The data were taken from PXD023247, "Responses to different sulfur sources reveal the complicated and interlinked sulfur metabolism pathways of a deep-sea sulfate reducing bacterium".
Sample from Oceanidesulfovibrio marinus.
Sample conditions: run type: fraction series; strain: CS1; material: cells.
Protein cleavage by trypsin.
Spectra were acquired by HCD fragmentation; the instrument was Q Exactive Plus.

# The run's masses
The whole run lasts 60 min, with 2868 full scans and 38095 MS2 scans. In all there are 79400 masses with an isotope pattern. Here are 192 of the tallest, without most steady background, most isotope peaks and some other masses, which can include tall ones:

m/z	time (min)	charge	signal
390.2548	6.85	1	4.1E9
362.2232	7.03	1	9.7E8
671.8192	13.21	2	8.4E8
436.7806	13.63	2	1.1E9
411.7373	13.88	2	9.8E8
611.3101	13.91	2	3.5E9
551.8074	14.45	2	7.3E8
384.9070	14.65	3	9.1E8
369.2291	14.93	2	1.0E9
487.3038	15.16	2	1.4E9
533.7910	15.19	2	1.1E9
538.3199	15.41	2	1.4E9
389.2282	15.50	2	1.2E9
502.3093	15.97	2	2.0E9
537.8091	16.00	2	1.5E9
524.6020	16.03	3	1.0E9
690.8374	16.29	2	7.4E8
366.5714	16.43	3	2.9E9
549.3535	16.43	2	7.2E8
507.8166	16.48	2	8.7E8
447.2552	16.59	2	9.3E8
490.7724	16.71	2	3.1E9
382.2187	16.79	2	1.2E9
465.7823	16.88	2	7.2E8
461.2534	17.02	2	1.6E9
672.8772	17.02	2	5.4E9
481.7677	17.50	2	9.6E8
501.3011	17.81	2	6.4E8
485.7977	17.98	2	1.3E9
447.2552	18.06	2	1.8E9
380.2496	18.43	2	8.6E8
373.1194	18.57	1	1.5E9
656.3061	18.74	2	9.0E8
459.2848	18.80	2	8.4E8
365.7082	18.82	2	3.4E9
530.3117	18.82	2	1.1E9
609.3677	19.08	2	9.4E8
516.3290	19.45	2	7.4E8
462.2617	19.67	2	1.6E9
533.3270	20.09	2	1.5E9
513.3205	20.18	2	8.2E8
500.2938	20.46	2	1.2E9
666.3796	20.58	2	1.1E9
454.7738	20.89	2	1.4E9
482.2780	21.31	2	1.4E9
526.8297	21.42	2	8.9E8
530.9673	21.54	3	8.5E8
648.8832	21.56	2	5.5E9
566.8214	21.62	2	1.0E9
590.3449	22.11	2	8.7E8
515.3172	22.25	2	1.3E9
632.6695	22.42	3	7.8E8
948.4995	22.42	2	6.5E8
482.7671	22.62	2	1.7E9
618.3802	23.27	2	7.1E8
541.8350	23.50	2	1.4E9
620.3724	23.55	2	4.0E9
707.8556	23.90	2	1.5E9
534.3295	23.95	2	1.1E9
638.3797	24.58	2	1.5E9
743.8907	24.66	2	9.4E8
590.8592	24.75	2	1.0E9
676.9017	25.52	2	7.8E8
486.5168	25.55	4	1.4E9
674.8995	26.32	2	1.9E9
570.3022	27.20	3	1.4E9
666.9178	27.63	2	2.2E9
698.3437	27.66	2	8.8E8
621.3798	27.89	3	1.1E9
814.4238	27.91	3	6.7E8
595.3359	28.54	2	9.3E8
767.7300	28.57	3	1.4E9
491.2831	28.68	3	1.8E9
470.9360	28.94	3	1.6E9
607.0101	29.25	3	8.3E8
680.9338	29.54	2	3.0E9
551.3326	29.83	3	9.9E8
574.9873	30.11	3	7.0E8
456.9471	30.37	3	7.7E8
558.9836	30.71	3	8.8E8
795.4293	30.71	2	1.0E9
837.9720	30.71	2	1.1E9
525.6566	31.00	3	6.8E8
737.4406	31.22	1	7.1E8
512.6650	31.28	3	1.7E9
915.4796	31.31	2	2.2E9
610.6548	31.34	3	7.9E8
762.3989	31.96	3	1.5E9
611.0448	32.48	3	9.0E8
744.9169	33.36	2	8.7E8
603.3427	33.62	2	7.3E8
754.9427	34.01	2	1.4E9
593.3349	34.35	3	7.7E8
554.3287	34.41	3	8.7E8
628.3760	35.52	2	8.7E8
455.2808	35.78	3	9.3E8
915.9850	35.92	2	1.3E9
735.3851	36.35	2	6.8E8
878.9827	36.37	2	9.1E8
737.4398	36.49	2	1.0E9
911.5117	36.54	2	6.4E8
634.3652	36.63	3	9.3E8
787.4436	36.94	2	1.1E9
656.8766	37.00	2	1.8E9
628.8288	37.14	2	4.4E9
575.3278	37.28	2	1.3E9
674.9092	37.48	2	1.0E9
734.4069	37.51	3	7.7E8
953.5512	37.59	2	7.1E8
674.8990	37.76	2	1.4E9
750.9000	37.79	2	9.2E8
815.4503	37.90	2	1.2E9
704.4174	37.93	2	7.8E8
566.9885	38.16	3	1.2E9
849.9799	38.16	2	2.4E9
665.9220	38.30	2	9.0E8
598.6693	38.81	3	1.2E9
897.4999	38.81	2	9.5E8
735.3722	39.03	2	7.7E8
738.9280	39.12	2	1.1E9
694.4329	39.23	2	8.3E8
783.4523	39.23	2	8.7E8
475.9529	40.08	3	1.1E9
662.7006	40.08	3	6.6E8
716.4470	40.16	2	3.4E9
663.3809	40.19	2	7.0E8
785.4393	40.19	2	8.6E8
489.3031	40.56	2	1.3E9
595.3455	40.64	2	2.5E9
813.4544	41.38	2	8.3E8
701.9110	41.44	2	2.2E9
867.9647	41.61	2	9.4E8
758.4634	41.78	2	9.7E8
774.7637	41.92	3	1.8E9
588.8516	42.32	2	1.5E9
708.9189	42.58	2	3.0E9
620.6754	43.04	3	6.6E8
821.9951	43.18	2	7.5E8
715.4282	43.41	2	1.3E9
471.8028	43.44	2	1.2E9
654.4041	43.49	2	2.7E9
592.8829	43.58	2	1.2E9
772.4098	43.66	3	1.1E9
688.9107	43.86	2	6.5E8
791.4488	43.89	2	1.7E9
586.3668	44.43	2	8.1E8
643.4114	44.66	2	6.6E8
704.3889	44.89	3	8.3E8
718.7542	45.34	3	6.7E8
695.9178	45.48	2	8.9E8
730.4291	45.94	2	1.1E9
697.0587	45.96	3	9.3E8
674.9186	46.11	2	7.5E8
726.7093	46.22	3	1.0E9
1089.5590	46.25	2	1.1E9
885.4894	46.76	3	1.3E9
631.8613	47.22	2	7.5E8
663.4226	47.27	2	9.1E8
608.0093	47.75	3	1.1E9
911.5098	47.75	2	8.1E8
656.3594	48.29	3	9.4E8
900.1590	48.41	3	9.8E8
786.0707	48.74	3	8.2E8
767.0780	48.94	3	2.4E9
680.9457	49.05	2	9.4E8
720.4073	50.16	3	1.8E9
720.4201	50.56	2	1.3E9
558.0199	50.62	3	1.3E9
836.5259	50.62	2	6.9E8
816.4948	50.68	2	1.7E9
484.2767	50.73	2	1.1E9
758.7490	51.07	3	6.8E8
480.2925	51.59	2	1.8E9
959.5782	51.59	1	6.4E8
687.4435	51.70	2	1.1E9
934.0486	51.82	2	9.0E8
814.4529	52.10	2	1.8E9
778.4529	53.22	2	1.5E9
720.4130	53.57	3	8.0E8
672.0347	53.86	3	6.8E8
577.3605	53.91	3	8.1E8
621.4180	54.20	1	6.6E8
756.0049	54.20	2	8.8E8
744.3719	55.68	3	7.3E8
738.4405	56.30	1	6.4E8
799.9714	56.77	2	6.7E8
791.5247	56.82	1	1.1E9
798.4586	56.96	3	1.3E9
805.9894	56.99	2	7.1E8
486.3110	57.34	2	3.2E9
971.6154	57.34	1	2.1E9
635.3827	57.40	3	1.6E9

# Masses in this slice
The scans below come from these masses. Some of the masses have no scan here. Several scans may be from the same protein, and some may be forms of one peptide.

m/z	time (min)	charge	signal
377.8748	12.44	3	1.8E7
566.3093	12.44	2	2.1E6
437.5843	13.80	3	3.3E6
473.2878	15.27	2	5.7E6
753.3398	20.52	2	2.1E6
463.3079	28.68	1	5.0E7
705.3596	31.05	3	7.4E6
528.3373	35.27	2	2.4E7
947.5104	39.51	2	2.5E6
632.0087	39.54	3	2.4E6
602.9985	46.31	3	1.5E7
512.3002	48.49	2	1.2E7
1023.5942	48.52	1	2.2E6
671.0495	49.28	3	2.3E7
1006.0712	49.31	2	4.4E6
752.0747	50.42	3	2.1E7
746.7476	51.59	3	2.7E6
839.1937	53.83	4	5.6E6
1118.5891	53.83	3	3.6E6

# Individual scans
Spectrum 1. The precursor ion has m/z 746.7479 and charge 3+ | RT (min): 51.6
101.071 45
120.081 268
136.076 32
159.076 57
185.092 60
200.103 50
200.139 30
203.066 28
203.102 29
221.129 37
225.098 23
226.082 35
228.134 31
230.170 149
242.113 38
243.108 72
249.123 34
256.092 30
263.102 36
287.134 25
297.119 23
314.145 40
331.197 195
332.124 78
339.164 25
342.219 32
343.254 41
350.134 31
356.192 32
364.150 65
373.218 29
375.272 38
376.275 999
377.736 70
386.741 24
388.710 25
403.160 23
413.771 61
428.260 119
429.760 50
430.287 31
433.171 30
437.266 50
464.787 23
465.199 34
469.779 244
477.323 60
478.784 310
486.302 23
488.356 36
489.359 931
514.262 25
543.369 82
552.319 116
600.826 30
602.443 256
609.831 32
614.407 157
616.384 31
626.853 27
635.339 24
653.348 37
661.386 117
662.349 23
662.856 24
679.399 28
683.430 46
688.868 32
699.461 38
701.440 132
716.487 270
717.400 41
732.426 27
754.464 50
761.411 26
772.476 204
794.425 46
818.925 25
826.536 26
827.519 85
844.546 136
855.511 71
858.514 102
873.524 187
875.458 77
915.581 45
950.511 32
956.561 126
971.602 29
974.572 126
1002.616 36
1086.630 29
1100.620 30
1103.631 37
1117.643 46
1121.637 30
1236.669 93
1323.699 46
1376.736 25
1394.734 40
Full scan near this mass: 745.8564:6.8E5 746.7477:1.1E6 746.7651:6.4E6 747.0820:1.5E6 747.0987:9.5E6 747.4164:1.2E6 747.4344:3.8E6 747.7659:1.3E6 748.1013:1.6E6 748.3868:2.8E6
Shortlist: {"[+229.1629]-TTALEILDTTGVDW[+15.9949]TK[+229.1629]": "strong, 90%"}
Source protein: Small ribosomal subunit protein uS13 (rpsM, A0A6P1ZCU5)
Peak assignments:
  376.275 y(1)
  331.197 y(3)-H2O 2+
  230.170 whole tag
  661.386 y(3)-H2O
  858.514 b(6)
  477.323 y(2)
  794.425 y(4)
  950.511 y(6)
  616.384 b(4)
  1086.630 b(8)
  971.602 b(7)
  679.399 y(3)
  388.710 y(4)-H2O 2+

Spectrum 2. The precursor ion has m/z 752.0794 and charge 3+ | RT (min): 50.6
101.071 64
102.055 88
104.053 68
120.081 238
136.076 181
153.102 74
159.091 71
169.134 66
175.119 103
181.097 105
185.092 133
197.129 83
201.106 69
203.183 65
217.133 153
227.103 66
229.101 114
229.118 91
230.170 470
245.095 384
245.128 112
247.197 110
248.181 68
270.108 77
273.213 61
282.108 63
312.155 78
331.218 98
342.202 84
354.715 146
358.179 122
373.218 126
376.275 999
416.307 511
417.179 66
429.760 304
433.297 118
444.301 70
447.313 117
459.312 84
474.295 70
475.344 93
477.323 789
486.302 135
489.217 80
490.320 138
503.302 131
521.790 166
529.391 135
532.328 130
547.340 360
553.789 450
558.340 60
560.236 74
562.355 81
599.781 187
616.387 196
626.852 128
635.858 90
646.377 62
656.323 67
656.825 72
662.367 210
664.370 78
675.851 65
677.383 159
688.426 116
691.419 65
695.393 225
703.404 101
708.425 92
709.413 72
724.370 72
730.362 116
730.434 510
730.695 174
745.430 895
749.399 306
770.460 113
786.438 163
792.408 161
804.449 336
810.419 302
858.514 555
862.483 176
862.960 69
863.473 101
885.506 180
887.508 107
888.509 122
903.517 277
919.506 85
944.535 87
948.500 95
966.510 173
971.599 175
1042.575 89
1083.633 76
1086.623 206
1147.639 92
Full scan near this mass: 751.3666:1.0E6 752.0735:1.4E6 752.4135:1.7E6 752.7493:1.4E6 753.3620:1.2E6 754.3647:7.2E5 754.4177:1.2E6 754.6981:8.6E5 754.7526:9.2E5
Relative to scan 1, this peptide measures about 15.99 Da heavier. The peaks in common include that scan's b(4), b(6), b(7), b(8), y(1) and y(2). Moved by the same mass: that scan's y(3) to 695.393, y(4) to 810.419, y(6) to 966.510.
Shortlist: {"[+229.1629]-TTALEILDTTGVDW[+31.9898]TK[+229.1629]": "strong, 90%"}
Source protein: Small ribosomal subunit protein uS13 (rpsM, A0A6P1ZCU5)
Peak assignments:
  376.275 y(1)
  745.430 b(5)
  477.323 y(2)
  858.514 b(6)
  230.170 whole tag
  810.419 y(4)
  695.393 y(3)
  1086.623 b(8)
  616.387 b(4)
  971.599 b(7)
  966.510 y(6)
  792.408 y(4)-H2O
  677.383 y(3)-H2O
  503.302 b(3)
  331.218 b(1)
  948.500 y(6)-H2O
  102.055 immonium E
  342.202 int ILD
  459.312 y(2)-H2O
  159.091 immonium W

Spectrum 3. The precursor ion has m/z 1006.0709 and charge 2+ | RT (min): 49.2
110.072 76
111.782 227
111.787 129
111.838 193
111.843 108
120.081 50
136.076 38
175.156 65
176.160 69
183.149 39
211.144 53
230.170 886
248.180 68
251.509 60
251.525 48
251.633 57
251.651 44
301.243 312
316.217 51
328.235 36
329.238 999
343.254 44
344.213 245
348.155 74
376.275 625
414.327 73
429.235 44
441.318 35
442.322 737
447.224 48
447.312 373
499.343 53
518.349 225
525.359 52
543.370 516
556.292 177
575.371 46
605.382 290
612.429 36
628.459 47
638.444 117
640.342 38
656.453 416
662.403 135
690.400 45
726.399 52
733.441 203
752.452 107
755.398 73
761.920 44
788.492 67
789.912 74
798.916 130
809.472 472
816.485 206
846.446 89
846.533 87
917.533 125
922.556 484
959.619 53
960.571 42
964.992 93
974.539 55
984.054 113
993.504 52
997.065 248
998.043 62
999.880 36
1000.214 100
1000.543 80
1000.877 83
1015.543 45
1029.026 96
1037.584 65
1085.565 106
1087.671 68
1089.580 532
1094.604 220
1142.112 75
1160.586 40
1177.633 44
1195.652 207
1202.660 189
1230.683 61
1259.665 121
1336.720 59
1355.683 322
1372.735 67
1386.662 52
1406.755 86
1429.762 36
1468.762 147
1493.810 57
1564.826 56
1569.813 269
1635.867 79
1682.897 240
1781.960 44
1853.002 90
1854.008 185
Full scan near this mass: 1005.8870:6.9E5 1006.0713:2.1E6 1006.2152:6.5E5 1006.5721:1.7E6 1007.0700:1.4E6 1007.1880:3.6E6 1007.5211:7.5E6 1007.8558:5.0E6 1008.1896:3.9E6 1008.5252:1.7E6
Shortlist: {"[+229.1629]-VITLC[+57.0215]TGDIGFSAAK[+229.1629]": "very strong, 99%"}
Source protein: Serine--tRNA ligase (serS, A0A6P1ZL60)
Peak assignments:
  329.238 b(1)
  230.170 whole tag
  442.322 b(2)
  376.275 y(1)
  1089.580 b(8)
  543.370 b(3)
  922.556 y(7)
  809.472 y(6)
  656.453 b(4)
  447.312 y(2)
  1355.683 y(11)
  301.243 a(1)
  605.382 y(4)
  1569.813 y(13)
  997.065 parent-H2O 2+
  1682.897 y(14)
  518.349 y(3)
  1094.604 y(9)
  1195.652 y(10)
  816.485 b(5)
  1202.660 b(9)
  1468.762 y(12)
  917.533 b(6)
  638.444 b(4)-H2O
  752.452 y(5)
  1406.755 b(11)
  1635.867 b(14)
  414.327 a(2)
  788.492 a(5)
  1037.584 y(8)
  1564.826 b(13)
  525.359 b(3)-H2O
  120.081 immonium F
  628.459 a(4)
  1177.633 y(10)-H2O

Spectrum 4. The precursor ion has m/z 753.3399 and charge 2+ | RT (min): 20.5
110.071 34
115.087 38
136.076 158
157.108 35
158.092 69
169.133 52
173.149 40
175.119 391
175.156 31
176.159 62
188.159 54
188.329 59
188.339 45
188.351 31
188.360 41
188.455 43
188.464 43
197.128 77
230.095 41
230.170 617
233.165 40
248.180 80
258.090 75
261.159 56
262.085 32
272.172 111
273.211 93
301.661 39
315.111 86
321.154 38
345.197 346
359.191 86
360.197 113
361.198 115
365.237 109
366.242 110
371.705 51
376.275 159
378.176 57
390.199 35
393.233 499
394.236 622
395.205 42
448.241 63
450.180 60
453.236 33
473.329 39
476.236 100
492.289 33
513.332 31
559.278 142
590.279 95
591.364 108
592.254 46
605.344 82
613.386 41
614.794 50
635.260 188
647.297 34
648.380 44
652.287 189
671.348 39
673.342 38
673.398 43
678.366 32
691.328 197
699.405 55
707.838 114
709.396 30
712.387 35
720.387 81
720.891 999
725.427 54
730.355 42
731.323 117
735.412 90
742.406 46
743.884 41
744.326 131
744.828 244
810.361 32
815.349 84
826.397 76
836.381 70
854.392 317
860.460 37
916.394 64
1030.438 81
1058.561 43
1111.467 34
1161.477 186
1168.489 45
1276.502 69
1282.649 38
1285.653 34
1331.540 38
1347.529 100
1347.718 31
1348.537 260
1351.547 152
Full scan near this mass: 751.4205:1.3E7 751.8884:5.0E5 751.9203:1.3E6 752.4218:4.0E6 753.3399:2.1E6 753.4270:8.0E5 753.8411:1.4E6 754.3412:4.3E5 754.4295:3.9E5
Shortlist: {"[+229.1629]-DMNTYPC[+57.0215]GYR": "very strong, 99%"}
Source protein: Radical SAM protein (DQK91_21060, A0A6P1ZAW1)
Peak assignments:
  230.170 whole tag
  175.119 y(1)
  345.197 b(1)
  854.392 b(5)
  744.828 parent-NH3 2+
  691.328 b(4)
  652.287 y(5)
  635.260 y(5)-NH3
  1161.477 y(9)
  136.076 immonium Y
  744.326 parent-H2O 2+
  476.236 b(2)
  590.279 b(3)
  315.111 int PC[+57.0215]G
  815.349 y(6)
  1030.438 y(8)
  826.397 a(5)
  836.381 b(5)-H2O
  158.092 y(1)-NH3
  916.394 y(7)
  448.241 a(2)
  378.176 y(3)-NH3
  1168.489 b(8)
  395.205 y(3)
  321.154 y(2)-NH3
  1331.540 b(9)
  157.108 y(1)-H2O
  1111.467 b(7)

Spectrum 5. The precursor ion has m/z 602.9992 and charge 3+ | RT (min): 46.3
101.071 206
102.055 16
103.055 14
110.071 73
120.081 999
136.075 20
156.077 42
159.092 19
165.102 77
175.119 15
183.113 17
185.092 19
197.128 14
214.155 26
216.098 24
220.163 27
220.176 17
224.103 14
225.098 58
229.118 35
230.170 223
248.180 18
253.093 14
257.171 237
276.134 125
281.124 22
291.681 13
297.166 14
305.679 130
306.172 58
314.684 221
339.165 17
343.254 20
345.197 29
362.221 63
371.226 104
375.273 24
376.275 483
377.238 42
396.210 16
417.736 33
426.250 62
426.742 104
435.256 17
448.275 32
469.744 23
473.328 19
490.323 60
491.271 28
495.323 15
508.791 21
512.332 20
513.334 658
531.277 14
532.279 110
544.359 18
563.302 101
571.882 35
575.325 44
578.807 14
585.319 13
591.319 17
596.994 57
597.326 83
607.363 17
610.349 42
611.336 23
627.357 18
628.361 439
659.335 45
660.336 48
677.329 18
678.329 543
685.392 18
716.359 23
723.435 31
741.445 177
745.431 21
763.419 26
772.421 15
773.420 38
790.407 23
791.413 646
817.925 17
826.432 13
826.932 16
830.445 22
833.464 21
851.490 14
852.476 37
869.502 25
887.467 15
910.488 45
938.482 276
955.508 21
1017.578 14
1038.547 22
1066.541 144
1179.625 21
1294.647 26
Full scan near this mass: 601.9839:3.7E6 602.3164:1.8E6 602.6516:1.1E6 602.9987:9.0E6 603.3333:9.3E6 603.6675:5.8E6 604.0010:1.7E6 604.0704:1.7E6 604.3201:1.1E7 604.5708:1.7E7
Shortlist: {"[+229.1629]-FADDLFQLN[+0.9840]HK[+229.1629]": "very strong, 99%"}
Source protein: Serine--tRNA ligase (serS, A0A6P1ZL60)
Peak assignments:
  120.081 immonium F
  513.334 y(2)
  791.413 b(5)
  678.329 b(4)
  376.275 y(1)
  628.361 y(3)
  938.482 b(6)
  257.171 y(2) 2+
  230.170 whole tag
  314.684 y(3) 2+
  101.071 immonium Q
  741.445 y(4)
  1066.541 b(7)
  276.134 int FQ
  371.226 y(4) 2+
  426.742 y(5)-NH3 2+
  563.302 b(3)
  597.326 parent-NH3 3+
  110.071 immonium H
  225.098 int N[+0.9840]H-CO
  306.172 y(3)-NH3 2+
  596.994 parent-H2O 3+
  910.488 a(6)
  610.349 y(3)-H2O
  377.238 b(1)
  852.476 y(5)-NH3
  229.118 int DL
  448.275 b(2)
  723.435 y(4)-H2O
  1294.647 b(9)
  763.419 a(5)
  869.502 y(5)
  611.336 y(3)-NH3
  716.359 b(10) 2+
  1038.547 a(7)
  508.791 y(6) 2+
  1179.625 b(8)
  435.256 y(5) 2+
  495.323 y(2)-H2O
  253.093 int N[+0.9840]H

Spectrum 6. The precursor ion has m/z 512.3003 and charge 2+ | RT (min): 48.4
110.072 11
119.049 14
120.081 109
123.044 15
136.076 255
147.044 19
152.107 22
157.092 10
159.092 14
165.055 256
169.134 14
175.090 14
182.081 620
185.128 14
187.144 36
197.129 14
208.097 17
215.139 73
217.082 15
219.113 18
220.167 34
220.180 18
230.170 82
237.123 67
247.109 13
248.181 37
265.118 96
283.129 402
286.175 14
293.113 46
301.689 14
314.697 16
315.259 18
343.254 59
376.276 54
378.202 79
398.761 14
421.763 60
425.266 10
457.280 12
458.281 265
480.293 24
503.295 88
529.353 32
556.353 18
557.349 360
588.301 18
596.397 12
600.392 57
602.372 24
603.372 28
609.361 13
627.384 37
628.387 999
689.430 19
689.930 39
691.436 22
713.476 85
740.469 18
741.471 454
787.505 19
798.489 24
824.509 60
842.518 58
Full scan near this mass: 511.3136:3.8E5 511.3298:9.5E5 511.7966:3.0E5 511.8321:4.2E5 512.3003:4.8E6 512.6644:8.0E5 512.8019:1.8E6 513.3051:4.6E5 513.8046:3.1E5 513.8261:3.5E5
Shortlist: {"[+229.1629]-LDVALTY": "very strong, 99%"}
Source protein: Small ribosomal subunit protein uS13 (rpsM, A0A6P1ZCU5)
Peak assignments:
  628.387 b(4)
  182.081 y(1)
  741.471 b(5)
  283.129 y(2)
  557.349 b(3)
  458.281 b(2)
  136.076 immonium Y
  265.118 y(2)-H2O
  503.295 parent-H2O 2+
  713.476 a(5)
  230.170 whole tag
  378.202 y(3)-H2O
  215.139 int LT
  824.509 b(6)-H2O
  343.254 b(1)
  842.518 b(6)
  600.392 a(4)
  187.144 int LT-CO
  529.353 a(3)
  315.259 a(1)
  185.128 int AL
  197.129 int LT-H2O
  286.175 int ALT

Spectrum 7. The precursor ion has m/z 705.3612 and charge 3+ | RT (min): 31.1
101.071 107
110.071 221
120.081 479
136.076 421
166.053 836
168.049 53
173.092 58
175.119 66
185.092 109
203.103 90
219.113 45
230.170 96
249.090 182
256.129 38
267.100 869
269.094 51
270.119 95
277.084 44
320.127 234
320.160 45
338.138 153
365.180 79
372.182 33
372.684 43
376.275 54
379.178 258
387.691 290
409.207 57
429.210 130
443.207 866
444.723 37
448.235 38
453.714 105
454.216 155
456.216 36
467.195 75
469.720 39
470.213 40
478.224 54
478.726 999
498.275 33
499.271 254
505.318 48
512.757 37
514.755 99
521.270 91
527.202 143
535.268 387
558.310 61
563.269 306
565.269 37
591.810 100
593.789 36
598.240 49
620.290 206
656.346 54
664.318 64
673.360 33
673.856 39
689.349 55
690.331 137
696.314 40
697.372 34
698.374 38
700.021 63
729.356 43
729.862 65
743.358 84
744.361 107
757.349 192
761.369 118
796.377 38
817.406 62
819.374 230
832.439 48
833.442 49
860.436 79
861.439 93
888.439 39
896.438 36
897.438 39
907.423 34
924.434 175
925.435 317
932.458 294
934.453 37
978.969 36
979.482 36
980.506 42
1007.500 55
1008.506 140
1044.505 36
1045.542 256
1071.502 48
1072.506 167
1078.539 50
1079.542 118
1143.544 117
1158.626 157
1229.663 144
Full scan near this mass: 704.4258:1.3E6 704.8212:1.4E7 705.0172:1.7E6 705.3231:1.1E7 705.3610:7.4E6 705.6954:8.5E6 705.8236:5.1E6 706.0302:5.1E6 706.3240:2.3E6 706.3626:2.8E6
Shortlist: {"[+229.1629]-C[+57.0215]TEHQALLLENQSWR": "very strong, 99%"}
Source protein: Sigma-54-dependent Fis family transcriptional regulator (DQK91_20225, A0A6P1ZF02)
Peak assignments:
  478.726 b(6) 2+
  443.207 b(5) 2+
  535.268 b(7) 2+
  932.458 y(7)
  379.178 b(4) 2+
  1045.542 y(8)
  819.374 y(6)
  110.071 immonium H
  620.290 b(3)
  757.349 b(4)
  1158.626 y(9)
  1229.663 y(10)
  690.331 y(5)
  101.071 immonium Q
  591.810 b(8) 2+
  230.170 whole tag
  175.119 y(1)
  729.356 a(4)
  470.213 b(6)-NH3 2+
  469.720 b(6)-H2O 2+
  448.235 y(3)

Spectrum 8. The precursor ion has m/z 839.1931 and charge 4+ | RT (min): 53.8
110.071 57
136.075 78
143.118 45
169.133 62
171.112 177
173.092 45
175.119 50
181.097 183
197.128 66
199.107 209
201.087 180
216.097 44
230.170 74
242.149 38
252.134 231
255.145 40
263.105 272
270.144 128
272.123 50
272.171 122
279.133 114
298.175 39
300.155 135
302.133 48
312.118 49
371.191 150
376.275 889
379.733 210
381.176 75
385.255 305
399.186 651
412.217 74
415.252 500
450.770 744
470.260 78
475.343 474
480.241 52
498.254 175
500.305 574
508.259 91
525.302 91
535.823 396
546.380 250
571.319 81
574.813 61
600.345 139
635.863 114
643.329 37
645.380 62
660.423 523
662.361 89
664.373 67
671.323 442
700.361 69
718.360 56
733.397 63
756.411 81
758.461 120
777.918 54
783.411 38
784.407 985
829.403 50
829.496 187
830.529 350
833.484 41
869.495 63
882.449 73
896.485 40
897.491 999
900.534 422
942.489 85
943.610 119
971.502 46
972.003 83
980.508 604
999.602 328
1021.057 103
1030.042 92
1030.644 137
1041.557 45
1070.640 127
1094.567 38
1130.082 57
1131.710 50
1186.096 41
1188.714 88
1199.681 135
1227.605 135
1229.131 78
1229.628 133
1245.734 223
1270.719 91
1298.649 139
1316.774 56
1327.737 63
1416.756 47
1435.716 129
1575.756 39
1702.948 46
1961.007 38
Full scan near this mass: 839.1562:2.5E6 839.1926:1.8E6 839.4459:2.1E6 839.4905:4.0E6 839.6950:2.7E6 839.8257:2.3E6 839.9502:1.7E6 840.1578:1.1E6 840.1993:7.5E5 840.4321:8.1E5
Shortlist: {"[+229.1629]-DYYLIPTAEVPVTNLHAGEVLEEADLPR": "very strong, 99%"}
Source protein: Serine--tRNA ligase (serS, A0A6P1ZL60)
Peak assignments:
  897.491 b(5)
  784.407 b(4)
  399.186 int PTAE
  980.508 y(18) 2+
  671.323 b(3)
  385.255 y(3)
  252.134 int PTA-H2O
  498.254 int PTAEV
  1298.649 y(12)
  300.155 int AEV
  1229.628 y(23) 2+ isotope
  1435.716 y(13)
  270.144 int PTA
  272.171 y(2)
  1030.042 y(19) 2+
  525.302 int PVTNL
  508.259 b(2)
  662.361 int PVTNLH
  942.489 y(8)
  972.003 y(18)-NH3 2+
  756.411 a(4)
  571.319 y(5)
  1229.131 y(23) 2+
  136.075 immonium Y
  230.170 whole tag
  412.217 int PVTN
  882.449 y(16) 2+
  700.361 y(6)
  869.495 a(5)
  110.071 immonium H
  1130.082 y(21) 2+
  718.360 y(13) 2+
  829.403 y(7)
  175.119 y(1)
  302.133 int TAE
  971.502 y(18)-H2O 2+
  1041.557 y(9)
  255.145 y(2)-NH3
  298.175 int PVT
  1094.567 y(20) 2+
  643.329 a(3)

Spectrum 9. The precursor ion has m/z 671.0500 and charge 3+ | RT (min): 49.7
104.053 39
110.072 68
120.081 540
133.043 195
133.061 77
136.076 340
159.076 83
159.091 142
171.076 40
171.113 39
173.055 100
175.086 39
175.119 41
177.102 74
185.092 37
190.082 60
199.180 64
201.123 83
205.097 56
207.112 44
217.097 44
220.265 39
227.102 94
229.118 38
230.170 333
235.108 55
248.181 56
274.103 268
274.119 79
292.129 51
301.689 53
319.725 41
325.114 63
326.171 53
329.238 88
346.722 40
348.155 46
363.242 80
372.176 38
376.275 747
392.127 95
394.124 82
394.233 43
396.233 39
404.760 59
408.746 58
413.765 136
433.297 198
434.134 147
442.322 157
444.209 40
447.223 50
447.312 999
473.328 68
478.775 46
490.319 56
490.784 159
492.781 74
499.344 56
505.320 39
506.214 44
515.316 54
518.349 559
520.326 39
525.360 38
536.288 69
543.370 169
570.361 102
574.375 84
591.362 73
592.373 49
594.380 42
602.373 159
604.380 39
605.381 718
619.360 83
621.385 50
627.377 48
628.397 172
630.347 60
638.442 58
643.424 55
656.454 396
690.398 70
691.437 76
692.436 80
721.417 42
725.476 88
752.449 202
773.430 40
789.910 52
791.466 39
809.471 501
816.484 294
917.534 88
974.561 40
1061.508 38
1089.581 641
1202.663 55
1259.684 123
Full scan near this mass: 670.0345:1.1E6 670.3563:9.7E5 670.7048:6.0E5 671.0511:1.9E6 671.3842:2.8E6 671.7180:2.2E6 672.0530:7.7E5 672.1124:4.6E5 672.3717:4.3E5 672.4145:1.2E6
The same neutral mass as scan 3, in a different charge state and at about the same time. Shared peaks include that scan's b(8), b(9), y(1), y(2), y(3), y(4), y(5) and y(6).
Shortlist: {"[+229.1629]-VITLC[+57.0215]TGDIGFSAAK[+229.1629]": "very strong, 99%"}
Source protein: Serine--tRNA ligase (serS, A0A6P1ZL60)
Peak assignments:
  447.312 y(2)
  376.275 y(1)
  605.381 y(4)
  1089.581 b(8)
  518.349 y(3)
  120.081 immonium F
  809.471 y(6)
  656.454 b(4)
  230.170 whole tag
  816.484 b(5)
  274.103 int TGD
  752.449 y(5)
  133.043 immonium C(cam)
  543.370 b(3)
  442.322 b(2)
  434.134 int C[+57.0215]TGD
  1259.684 b(10)
  173.055 int GD
  917.534 b(6)
  329.238 b(1)
  159.076 int TG
  201.123 int DI-CO
  274.119 int GFS-H2O
  177.102 int GF-CO
  638.442 b(4)-H2O
  205.097 int GF
  1202.663 b(9)
  235.108 int FS
  292.129 int GFS
  207.112 int FS-CO
  217.097 int FS-H2O
  974.561 b(7)
  396.233 y(6)-H2O 2+
  791.466 y(6)-H2O
  171.113 int IG
  525.360 b(3)-H2O
  229.118 int DI

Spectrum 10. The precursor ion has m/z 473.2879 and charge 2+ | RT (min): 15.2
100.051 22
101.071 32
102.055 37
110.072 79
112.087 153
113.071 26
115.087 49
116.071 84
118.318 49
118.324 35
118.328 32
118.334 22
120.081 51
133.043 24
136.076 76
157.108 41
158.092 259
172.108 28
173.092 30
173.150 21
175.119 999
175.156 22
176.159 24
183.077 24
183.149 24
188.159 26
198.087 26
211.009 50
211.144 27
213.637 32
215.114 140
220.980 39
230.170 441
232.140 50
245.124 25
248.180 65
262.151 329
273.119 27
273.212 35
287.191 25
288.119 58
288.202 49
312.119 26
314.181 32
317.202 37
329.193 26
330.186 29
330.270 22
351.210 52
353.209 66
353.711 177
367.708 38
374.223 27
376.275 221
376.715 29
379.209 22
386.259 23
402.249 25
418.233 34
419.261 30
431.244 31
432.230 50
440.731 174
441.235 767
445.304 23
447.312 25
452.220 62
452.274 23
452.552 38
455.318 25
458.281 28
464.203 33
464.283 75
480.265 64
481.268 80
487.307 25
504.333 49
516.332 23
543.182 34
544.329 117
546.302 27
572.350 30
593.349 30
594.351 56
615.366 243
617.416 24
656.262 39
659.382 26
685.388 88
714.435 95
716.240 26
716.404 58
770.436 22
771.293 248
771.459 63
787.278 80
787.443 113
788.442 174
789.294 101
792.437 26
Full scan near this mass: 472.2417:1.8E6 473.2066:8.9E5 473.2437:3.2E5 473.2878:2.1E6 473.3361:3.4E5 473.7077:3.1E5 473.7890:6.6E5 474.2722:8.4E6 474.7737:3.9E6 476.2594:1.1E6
Shortlist: {"[+229.1629]-GSGLAVGR": "very strong, 99%"}
Source protein: Serine--tRNA ligase (serS, A0A6P1ZL60)
Peak assignments:
  175.119 y(1)
  230.170 whole tag
  158.092 y(1)-NH3
  615.366 b(5)
  112.087 immonium R-NH3
  215.114 y(2)-NH3
  544.329 b(4)
  714.435 b(6)
  464.283 parent-H2O 2+
  771.459 b(7)
  232.140 y(2)
  157.108 y(1)-H2O
  314.181 y(3)-NH3
  431.244 b(3)
  572.350 y(6)
  374.223 b(2)
  659.382 y(7)
  402.249 y(4)
  287.191 b(1)
  516.332 a(4)

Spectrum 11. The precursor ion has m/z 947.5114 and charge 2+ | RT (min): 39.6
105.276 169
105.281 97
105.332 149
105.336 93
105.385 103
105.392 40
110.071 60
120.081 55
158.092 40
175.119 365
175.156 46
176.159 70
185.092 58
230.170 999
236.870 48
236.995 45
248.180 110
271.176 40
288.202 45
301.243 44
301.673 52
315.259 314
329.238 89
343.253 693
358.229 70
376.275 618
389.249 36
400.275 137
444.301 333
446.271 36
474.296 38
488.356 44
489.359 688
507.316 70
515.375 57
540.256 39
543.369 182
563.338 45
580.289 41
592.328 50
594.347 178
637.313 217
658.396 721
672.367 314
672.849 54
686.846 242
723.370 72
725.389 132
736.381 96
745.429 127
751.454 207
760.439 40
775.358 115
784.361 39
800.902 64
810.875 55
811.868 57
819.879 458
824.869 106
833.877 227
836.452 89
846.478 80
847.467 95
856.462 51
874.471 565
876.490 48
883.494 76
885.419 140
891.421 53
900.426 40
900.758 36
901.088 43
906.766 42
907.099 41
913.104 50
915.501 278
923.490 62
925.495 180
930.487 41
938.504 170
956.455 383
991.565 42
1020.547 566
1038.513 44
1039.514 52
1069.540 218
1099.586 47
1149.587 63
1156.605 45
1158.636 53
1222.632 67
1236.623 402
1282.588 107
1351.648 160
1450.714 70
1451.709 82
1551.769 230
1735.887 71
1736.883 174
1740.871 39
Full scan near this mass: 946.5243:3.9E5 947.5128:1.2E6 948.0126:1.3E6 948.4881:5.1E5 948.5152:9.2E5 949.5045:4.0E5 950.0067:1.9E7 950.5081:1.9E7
Shortlist: {"[+229.1629]-ITVDSEPGAGTTFTIR": "very strong, 99%"}
Source protein: histidine kinase (DQK91_15440, A0A6P1ZDD7)
Peak assignments:
  230.170 whole tag
  658.396 b(4)
  343.253 b(1)
  1020.547 y(10)
  874.471 b(6)
  1236.623 y(12)
  175.119 y(1)
  444.301 b(2)
  315.259 a(1)
  1551.769 y(15)
  543.369 b(3)
  938.504 parent-H2O 2+
  1351.648 y(13)
  745.429 b(5)
  1451.709 y(14) isotope
  846.478 a(6)
  1450.714 y(14)
  1149.587 y(11)
  923.490 y(9)
  515.375 a(3)
  120.081 immonium F
  856.462 b(6)-H2O
  1099.586 b(9)
  288.202 y(2)
  1156.605 b(10)
  271.176 y(2)-NH3
  158.092 y(1)-NH3
  389.249 y(3)

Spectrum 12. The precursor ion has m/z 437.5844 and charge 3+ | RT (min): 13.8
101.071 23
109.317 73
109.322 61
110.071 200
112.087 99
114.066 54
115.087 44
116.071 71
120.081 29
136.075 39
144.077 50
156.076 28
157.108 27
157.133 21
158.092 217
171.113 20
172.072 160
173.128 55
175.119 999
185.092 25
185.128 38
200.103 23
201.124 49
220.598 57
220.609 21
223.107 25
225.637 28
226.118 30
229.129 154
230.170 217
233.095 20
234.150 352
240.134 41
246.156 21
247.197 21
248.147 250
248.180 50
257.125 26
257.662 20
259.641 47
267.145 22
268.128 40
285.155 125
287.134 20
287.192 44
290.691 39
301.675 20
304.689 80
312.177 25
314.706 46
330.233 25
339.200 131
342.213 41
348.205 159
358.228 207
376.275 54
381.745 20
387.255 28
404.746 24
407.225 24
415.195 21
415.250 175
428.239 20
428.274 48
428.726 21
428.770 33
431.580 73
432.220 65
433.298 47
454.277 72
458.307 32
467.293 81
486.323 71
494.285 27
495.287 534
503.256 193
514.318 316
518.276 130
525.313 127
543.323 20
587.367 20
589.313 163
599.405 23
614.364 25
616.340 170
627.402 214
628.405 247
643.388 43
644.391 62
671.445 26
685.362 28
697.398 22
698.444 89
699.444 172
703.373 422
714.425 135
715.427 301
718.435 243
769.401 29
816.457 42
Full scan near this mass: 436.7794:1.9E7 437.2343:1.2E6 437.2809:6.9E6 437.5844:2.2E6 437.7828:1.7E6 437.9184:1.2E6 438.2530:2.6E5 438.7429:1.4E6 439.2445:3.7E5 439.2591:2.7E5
Shortlist: {"[+229.1629]-QHLSLAQER": "very strong, 99%"}
Source protein: Sigma-54-dependent Fis family transcriptional regulator (DQK91_20225, A0A6P1ZF02)
Peak assignments:
  175.119 y(1)
  495.287 b(2)
  703.373 y(6)
  248.147 b(2) 2+
  230.170 whole tag
  158.092 y(1)-NH3
  358.228 b(1)
  110.071 immonium H
  503.256 y(4)
  616.340 y(5)
  348.205 b(4) 2+
  339.200 b(4)-H2O 2+
  112.087 immonium R-NH3
  467.293 a(2)
  304.689 b(3) 2+
  431.580 parent-H2O 3+
  432.220 y(3)
  173.128 int LS-CO
  201.124 int LS
  816.457 y(7)
  185.128 int LA
  685.362 y(6)-H2O
  157.108 y(1)-H2O
  330.233 a(1)
  404.746 b(5) 2+
  200.103 int AQ
  101.071 immonium Q
  415.195 y(3)-NH3
  157.133 int LA-CO
  287.134 y(2)-NH3

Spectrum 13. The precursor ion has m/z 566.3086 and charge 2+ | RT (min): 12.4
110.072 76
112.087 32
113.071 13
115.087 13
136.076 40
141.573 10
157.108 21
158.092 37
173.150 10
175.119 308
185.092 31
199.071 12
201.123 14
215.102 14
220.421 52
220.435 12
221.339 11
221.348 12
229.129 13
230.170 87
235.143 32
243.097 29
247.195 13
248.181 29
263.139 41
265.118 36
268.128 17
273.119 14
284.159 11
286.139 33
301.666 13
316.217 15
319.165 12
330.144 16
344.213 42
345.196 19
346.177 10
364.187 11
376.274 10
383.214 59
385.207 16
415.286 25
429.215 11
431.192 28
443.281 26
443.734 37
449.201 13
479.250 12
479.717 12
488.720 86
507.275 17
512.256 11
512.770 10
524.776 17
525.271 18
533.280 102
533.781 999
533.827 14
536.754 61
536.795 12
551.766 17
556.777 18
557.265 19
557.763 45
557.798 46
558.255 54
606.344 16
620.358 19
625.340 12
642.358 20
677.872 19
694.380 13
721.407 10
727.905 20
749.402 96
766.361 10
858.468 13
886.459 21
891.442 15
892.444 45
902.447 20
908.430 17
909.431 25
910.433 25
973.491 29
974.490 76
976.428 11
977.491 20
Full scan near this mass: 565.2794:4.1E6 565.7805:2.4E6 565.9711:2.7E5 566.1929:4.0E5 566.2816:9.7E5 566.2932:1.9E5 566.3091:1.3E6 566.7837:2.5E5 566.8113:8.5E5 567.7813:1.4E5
Shortlist: {"[+229.1629]-NYLEHAR": "very strong, 99%"}
Source protein: histidine kinase (DQK91_15440, A0A6P1ZDD7)
Peak assignments:
  175.119 y(1)
  749.402 b(4)
  230.170 whole tag
  110.072 immonium H
  383.214 y(3)
  557.798 parent-NH3 2+
  344.213 b(1)
  136.076 immonium Y
  443.734 b(5) 2+
  158.092 y(1)-NH3
  112.087 immonium R-NH3
  157.108 y(1)-H2O
  886.459 b(5)
  620.358 b(3)
  507.275 b(2)
  316.217 a(1)
  858.468 a(5)
  229.129 y(2)-NH3
  625.340 y(5)
  479.250 b(6) 2+
  512.256 y(4)
  721.407 a(4)

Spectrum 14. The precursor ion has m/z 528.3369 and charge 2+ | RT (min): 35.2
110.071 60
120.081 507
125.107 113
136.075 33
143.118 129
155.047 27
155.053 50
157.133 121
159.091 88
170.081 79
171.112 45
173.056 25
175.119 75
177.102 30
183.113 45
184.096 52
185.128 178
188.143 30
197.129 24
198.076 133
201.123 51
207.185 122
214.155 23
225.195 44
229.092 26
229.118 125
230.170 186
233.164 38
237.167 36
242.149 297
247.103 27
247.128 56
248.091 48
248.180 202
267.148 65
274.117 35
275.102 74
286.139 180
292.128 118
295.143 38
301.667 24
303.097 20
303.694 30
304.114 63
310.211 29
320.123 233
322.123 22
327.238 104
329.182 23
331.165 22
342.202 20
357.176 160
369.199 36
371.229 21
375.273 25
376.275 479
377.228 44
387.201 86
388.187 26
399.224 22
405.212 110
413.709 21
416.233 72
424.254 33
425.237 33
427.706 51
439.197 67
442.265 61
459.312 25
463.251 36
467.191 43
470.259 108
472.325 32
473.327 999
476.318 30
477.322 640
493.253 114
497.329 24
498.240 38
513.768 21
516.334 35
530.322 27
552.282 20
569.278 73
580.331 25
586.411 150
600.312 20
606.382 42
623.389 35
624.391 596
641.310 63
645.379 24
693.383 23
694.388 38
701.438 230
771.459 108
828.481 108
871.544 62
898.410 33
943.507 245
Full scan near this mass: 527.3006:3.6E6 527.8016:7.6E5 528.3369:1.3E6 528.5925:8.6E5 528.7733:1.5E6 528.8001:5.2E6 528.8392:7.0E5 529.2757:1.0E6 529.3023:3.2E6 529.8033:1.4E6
Shortlist: {"IAGIDLPK[+229.1629]": "very strong, 99%"}
Source protein: Small ribosomal subunit protein uS13 (rpsM, A0A6P1ZCU5)
Peak assignments:
  473.327 y(2)
  376.275 y(1)
  242.149 b(3)
  701.438 y(4)
  230.170 whole tag
  286.139 int GID
  185.128 b(2)
  357.176 int AGID
  586.411 y(3)
  157.133 a(2)
  470.259 b(5)
  871.544 y(6)
  442.265 a(5)
  214.155 a(3)
  399.224 int GIDL
  342.202 int IDL

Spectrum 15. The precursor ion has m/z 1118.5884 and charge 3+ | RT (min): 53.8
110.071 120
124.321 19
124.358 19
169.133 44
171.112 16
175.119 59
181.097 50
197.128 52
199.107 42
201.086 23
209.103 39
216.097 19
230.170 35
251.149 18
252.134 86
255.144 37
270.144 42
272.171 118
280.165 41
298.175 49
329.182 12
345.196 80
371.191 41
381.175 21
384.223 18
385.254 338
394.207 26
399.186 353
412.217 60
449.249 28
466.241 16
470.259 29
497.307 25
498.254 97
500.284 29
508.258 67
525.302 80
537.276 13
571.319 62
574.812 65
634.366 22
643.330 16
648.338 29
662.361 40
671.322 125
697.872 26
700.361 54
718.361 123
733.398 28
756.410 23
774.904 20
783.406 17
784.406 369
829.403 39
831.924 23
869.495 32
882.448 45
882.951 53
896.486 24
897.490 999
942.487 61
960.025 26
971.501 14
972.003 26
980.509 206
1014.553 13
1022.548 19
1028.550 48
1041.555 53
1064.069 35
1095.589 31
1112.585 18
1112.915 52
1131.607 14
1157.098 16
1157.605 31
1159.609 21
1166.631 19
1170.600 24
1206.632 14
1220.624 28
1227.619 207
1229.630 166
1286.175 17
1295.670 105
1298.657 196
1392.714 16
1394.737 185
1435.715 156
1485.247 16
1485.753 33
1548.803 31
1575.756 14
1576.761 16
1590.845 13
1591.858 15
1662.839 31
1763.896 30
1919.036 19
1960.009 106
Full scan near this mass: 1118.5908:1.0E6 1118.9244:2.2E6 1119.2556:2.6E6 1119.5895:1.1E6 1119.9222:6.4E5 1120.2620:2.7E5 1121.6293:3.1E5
Same neutral mass as scan 8, in a different charge state and at about the same time. The peaks in common include scan 8's y(7), y(8), y(9), y(12), y(13), y(13) 2+, y(16) 2+ and y(18) 2+.
Shortlist: {"[+229.1629]-DYYLIPTAEVPVTNLHAGEVLEEADLPR": "very strong, 99%"}
Source protein: Serine--tRNA ligase (serS, A0A6P1ZL60)
Peak assignments:
  897.490 b(5)
  784.406 b(4)
  399.186 int PTAE
  385.254 y(3)
  1227.619 y(11)
  980.509 y(18) 2+
  1298.657 y(12)
  1394.737 b(10)
  1435.715 y(13)
  671.322 b(3)
  718.361 y(13) 2+
  110.071 immonium H
  272.171 y(2)
  1960.009 y(18)
  1295.670 b(9)
  498.254 int PTAEV
  252.134 int PTA-H2O
  345.196 b(1)
  525.302 int PVTNL
  508.258 b(2)
  571.319 y(5)
  942.487 y(8)
  412.217 int PVTN
  175.119 y(1)
  700.361 y(6)
  1041.555 y(9)
  882.951 y(16) 2+ isotope
  1112.915 parent-NH3 3+
  197.128 int VP
  181.097 int PT-H2O
  298.175 int PVT
  1028.550 b(16) 2+
  882.448 y(16) 2+
  169.133 int VP-CO
  270.144 int PTA
  199.107 int PT
  280.165 int PVT-H2O
  662.361 int PVTNLH
  209.103 int HA
  829.403 y(7)
  255.144 y(2)-NH3
  1064.069 b(17) 2+
  230.170 whole tag
  1485.753 b(25) 2+ isotope
  869.495 a(5)
  1095.589 b(7)
  1662.839 y(15)
  1548.803 y(14)
  1157.605 b(19) 2+ isotope
  1763.896 y(16)
  500.284 y(4)
  1220.624 y(23)-NH3 2+
  972.003 y(18)-NH3 2+
  1170.600 y(10)
  201.086 int AE
  831.924 y(15) 2+
  756.410 a(4)
  774.904 y(14) 2+
  216.097 int TN
  1919.036 b(15)
  1166.631 b(8)
  251.149 int LH
  1112.585 parent-H2O 3+
  171.112 int PT-CO
  643.330 a(3)
  1157.098 b(19) 2+
  466.241 int TNLH
  1485.247 b(25) 2+
  1591.858 b(12) isotope
  971.501 y(18)-H2O 2+
  1206.632 b(20) 2+
  1590.845 b(12)
  329.182 int TNL

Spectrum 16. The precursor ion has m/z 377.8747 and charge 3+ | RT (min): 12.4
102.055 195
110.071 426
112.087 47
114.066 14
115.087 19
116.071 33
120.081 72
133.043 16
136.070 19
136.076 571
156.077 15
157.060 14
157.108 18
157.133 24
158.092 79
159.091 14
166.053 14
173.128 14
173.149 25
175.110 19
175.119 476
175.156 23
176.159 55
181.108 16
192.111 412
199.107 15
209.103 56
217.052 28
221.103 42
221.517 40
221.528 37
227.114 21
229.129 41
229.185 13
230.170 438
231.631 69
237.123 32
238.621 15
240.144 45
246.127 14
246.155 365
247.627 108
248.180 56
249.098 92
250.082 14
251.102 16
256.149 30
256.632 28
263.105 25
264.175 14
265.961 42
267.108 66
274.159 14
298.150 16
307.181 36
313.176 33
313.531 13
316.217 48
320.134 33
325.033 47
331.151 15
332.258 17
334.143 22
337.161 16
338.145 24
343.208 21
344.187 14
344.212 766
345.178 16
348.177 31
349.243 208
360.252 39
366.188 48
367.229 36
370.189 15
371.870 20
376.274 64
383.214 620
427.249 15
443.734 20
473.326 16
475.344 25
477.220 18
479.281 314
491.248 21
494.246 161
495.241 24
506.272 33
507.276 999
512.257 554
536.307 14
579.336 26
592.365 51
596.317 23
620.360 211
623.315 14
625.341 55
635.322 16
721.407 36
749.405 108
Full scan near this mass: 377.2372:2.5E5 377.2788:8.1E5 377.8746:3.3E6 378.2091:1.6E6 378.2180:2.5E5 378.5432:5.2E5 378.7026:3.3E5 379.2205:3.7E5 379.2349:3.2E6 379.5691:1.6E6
Same neutral mass as scan 13, at another charge and at about the same time. Shared peaks include scan 13's b(2), b(3), b(4), b(5) 2+, y(1), y(3), y(4) and y(5).
Shortlist: {"[+229.1629]-NYLEHAR": "very strong, 99%"}
Source protein: histidine kinase (DQK91_15440, A0A6P1ZDD7)
Peak assignments:
  507.276 b(2)
  344.212 b(1)
  383.214 y(3)
  136.076 immonium Y
  512.257 y(4)
  175.119 y(1)
  230.170 whole tag
  110.071 immonium H
  192.111 y(3) 2+
  246.155 y(2)
  479.281 a(2)
  620.360 b(3)
  102.055 immonium E
  494.246 y(4)-H2O
  247.627 y(4)-H2O 2+
  749.405 b(4)
  249.098 int EH-H2O
  158.092 y(1)-NH3
  267.108 int EH
  209.103 int HA
  625.341 y(5)
  592.365 a(3)
  366.188 y(3)-NH3
  316.217 a(1)
  112.087 immonium R-NH3
  229.129 y(2)-NH3
  721.407 a(4)
  313.176 y(5) 2+
  320.134 int EHA-H2O
  256.632 y(4) 2+
  338.145 int EHA
  443.734 b(5) 2+
  371.870 parent-H2O 3+
  157.108 y(1)-H2O
  181.108 int HA-CO

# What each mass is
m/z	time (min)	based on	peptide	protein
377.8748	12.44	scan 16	[+229.1629]-NYLEHAR	histidine kinase (A0A6P1ZDD7)
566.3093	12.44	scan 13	[+229.1629]-NYLEHAR	histidine kinase (A0A6P1ZDD7)
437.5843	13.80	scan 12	[+229.1629]-QHLSLAQER	Sigma-54-dependent Fis family transcriptional regulator (A0A6P1ZF02)
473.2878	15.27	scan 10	[+229.1629]-GSGLAVGR	serS
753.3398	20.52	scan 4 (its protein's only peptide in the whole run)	[+229.1629]-DMNTYPC[+57.0215]GYR	Radical SAM protein (A0A6P1ZAW1) (rests on one peptide)
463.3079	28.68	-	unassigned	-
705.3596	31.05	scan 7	[+229.1629]-C[+57.0215]TEHQALLLENQSWR	Sigma-54-dependent Fis family transcriptional regulator (A0A6P1ZF02)
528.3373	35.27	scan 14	IAGIDLPK[+229.1629]	rpsM
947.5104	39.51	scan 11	[+229.1629]-ITVDSEPGAGTTFTIR	histidine kinase (A0A6P1ZDD7)
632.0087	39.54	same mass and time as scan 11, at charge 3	[+229.1629]-ITVDSEPGAGTTFTIR	histidine kinase (A0A6P1ZDD7)
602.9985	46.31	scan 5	[+229.1629]-FADDLFQLN[+0.9840]HK[+229.1629]	serS
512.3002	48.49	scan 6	[+229.1629]-LDVALTY	rpsM
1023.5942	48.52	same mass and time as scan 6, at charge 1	[+229.1629]-LDVALTY	rpsM
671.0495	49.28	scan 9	[+229.1629]-VITLC[+57.0215]TGDIGFSAAK[+229.1629]	serS
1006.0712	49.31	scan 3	[+229.1629]-VITLC[+57.0215]TGDIGFSAAK[+229.1629]	serS
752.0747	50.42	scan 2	[+229.1629]-TTALEILDTTGVDW[+31.9898]TK[+229.1629]	rpsM
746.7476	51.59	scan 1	[+229.1629]-TTALEILDTTGVDW[+15.9949]TK[+229.1629]	rpsM
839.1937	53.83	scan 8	[+229.1629]-DYYLIPTAEVPVTNLHAGEVLEEADLPR	serS
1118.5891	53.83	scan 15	[+229.1629]-DYYLIPTAEVPVTNLHAGEVLEEADLPR	serS

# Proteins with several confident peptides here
- Scans 1, 2, 6 and 14: 3 peptides of Small ribosomal subunit protein uS13 (rpsM, A0A6P1ZCU5). These scans cover residues 4-11, 15-21 and 28-43 of its 123 residues.
- Scans 3, 5, 8, 9, 10 and 15: 4 peptides of Serine--tRNA ligase (serS, A0A6P1ZL60). These scans cover residues 214-252, 319-333 and 384-391 of its 427 residues.
- Scans 7 and 12: 2 peptides of Sigma-54-dependent Fis family transcriptional regulator (DQK91_20225, A0A6P1ZF02). These scans cover residues 117-131 and 147-155 of its 490 residues.
- Scans 11, 13 and 16: 2 peptides of histidine kinase (DQK91_15440, A0A6P1ZDD7). These scans cover residues 81-87 and 453-468 of its 481 residues.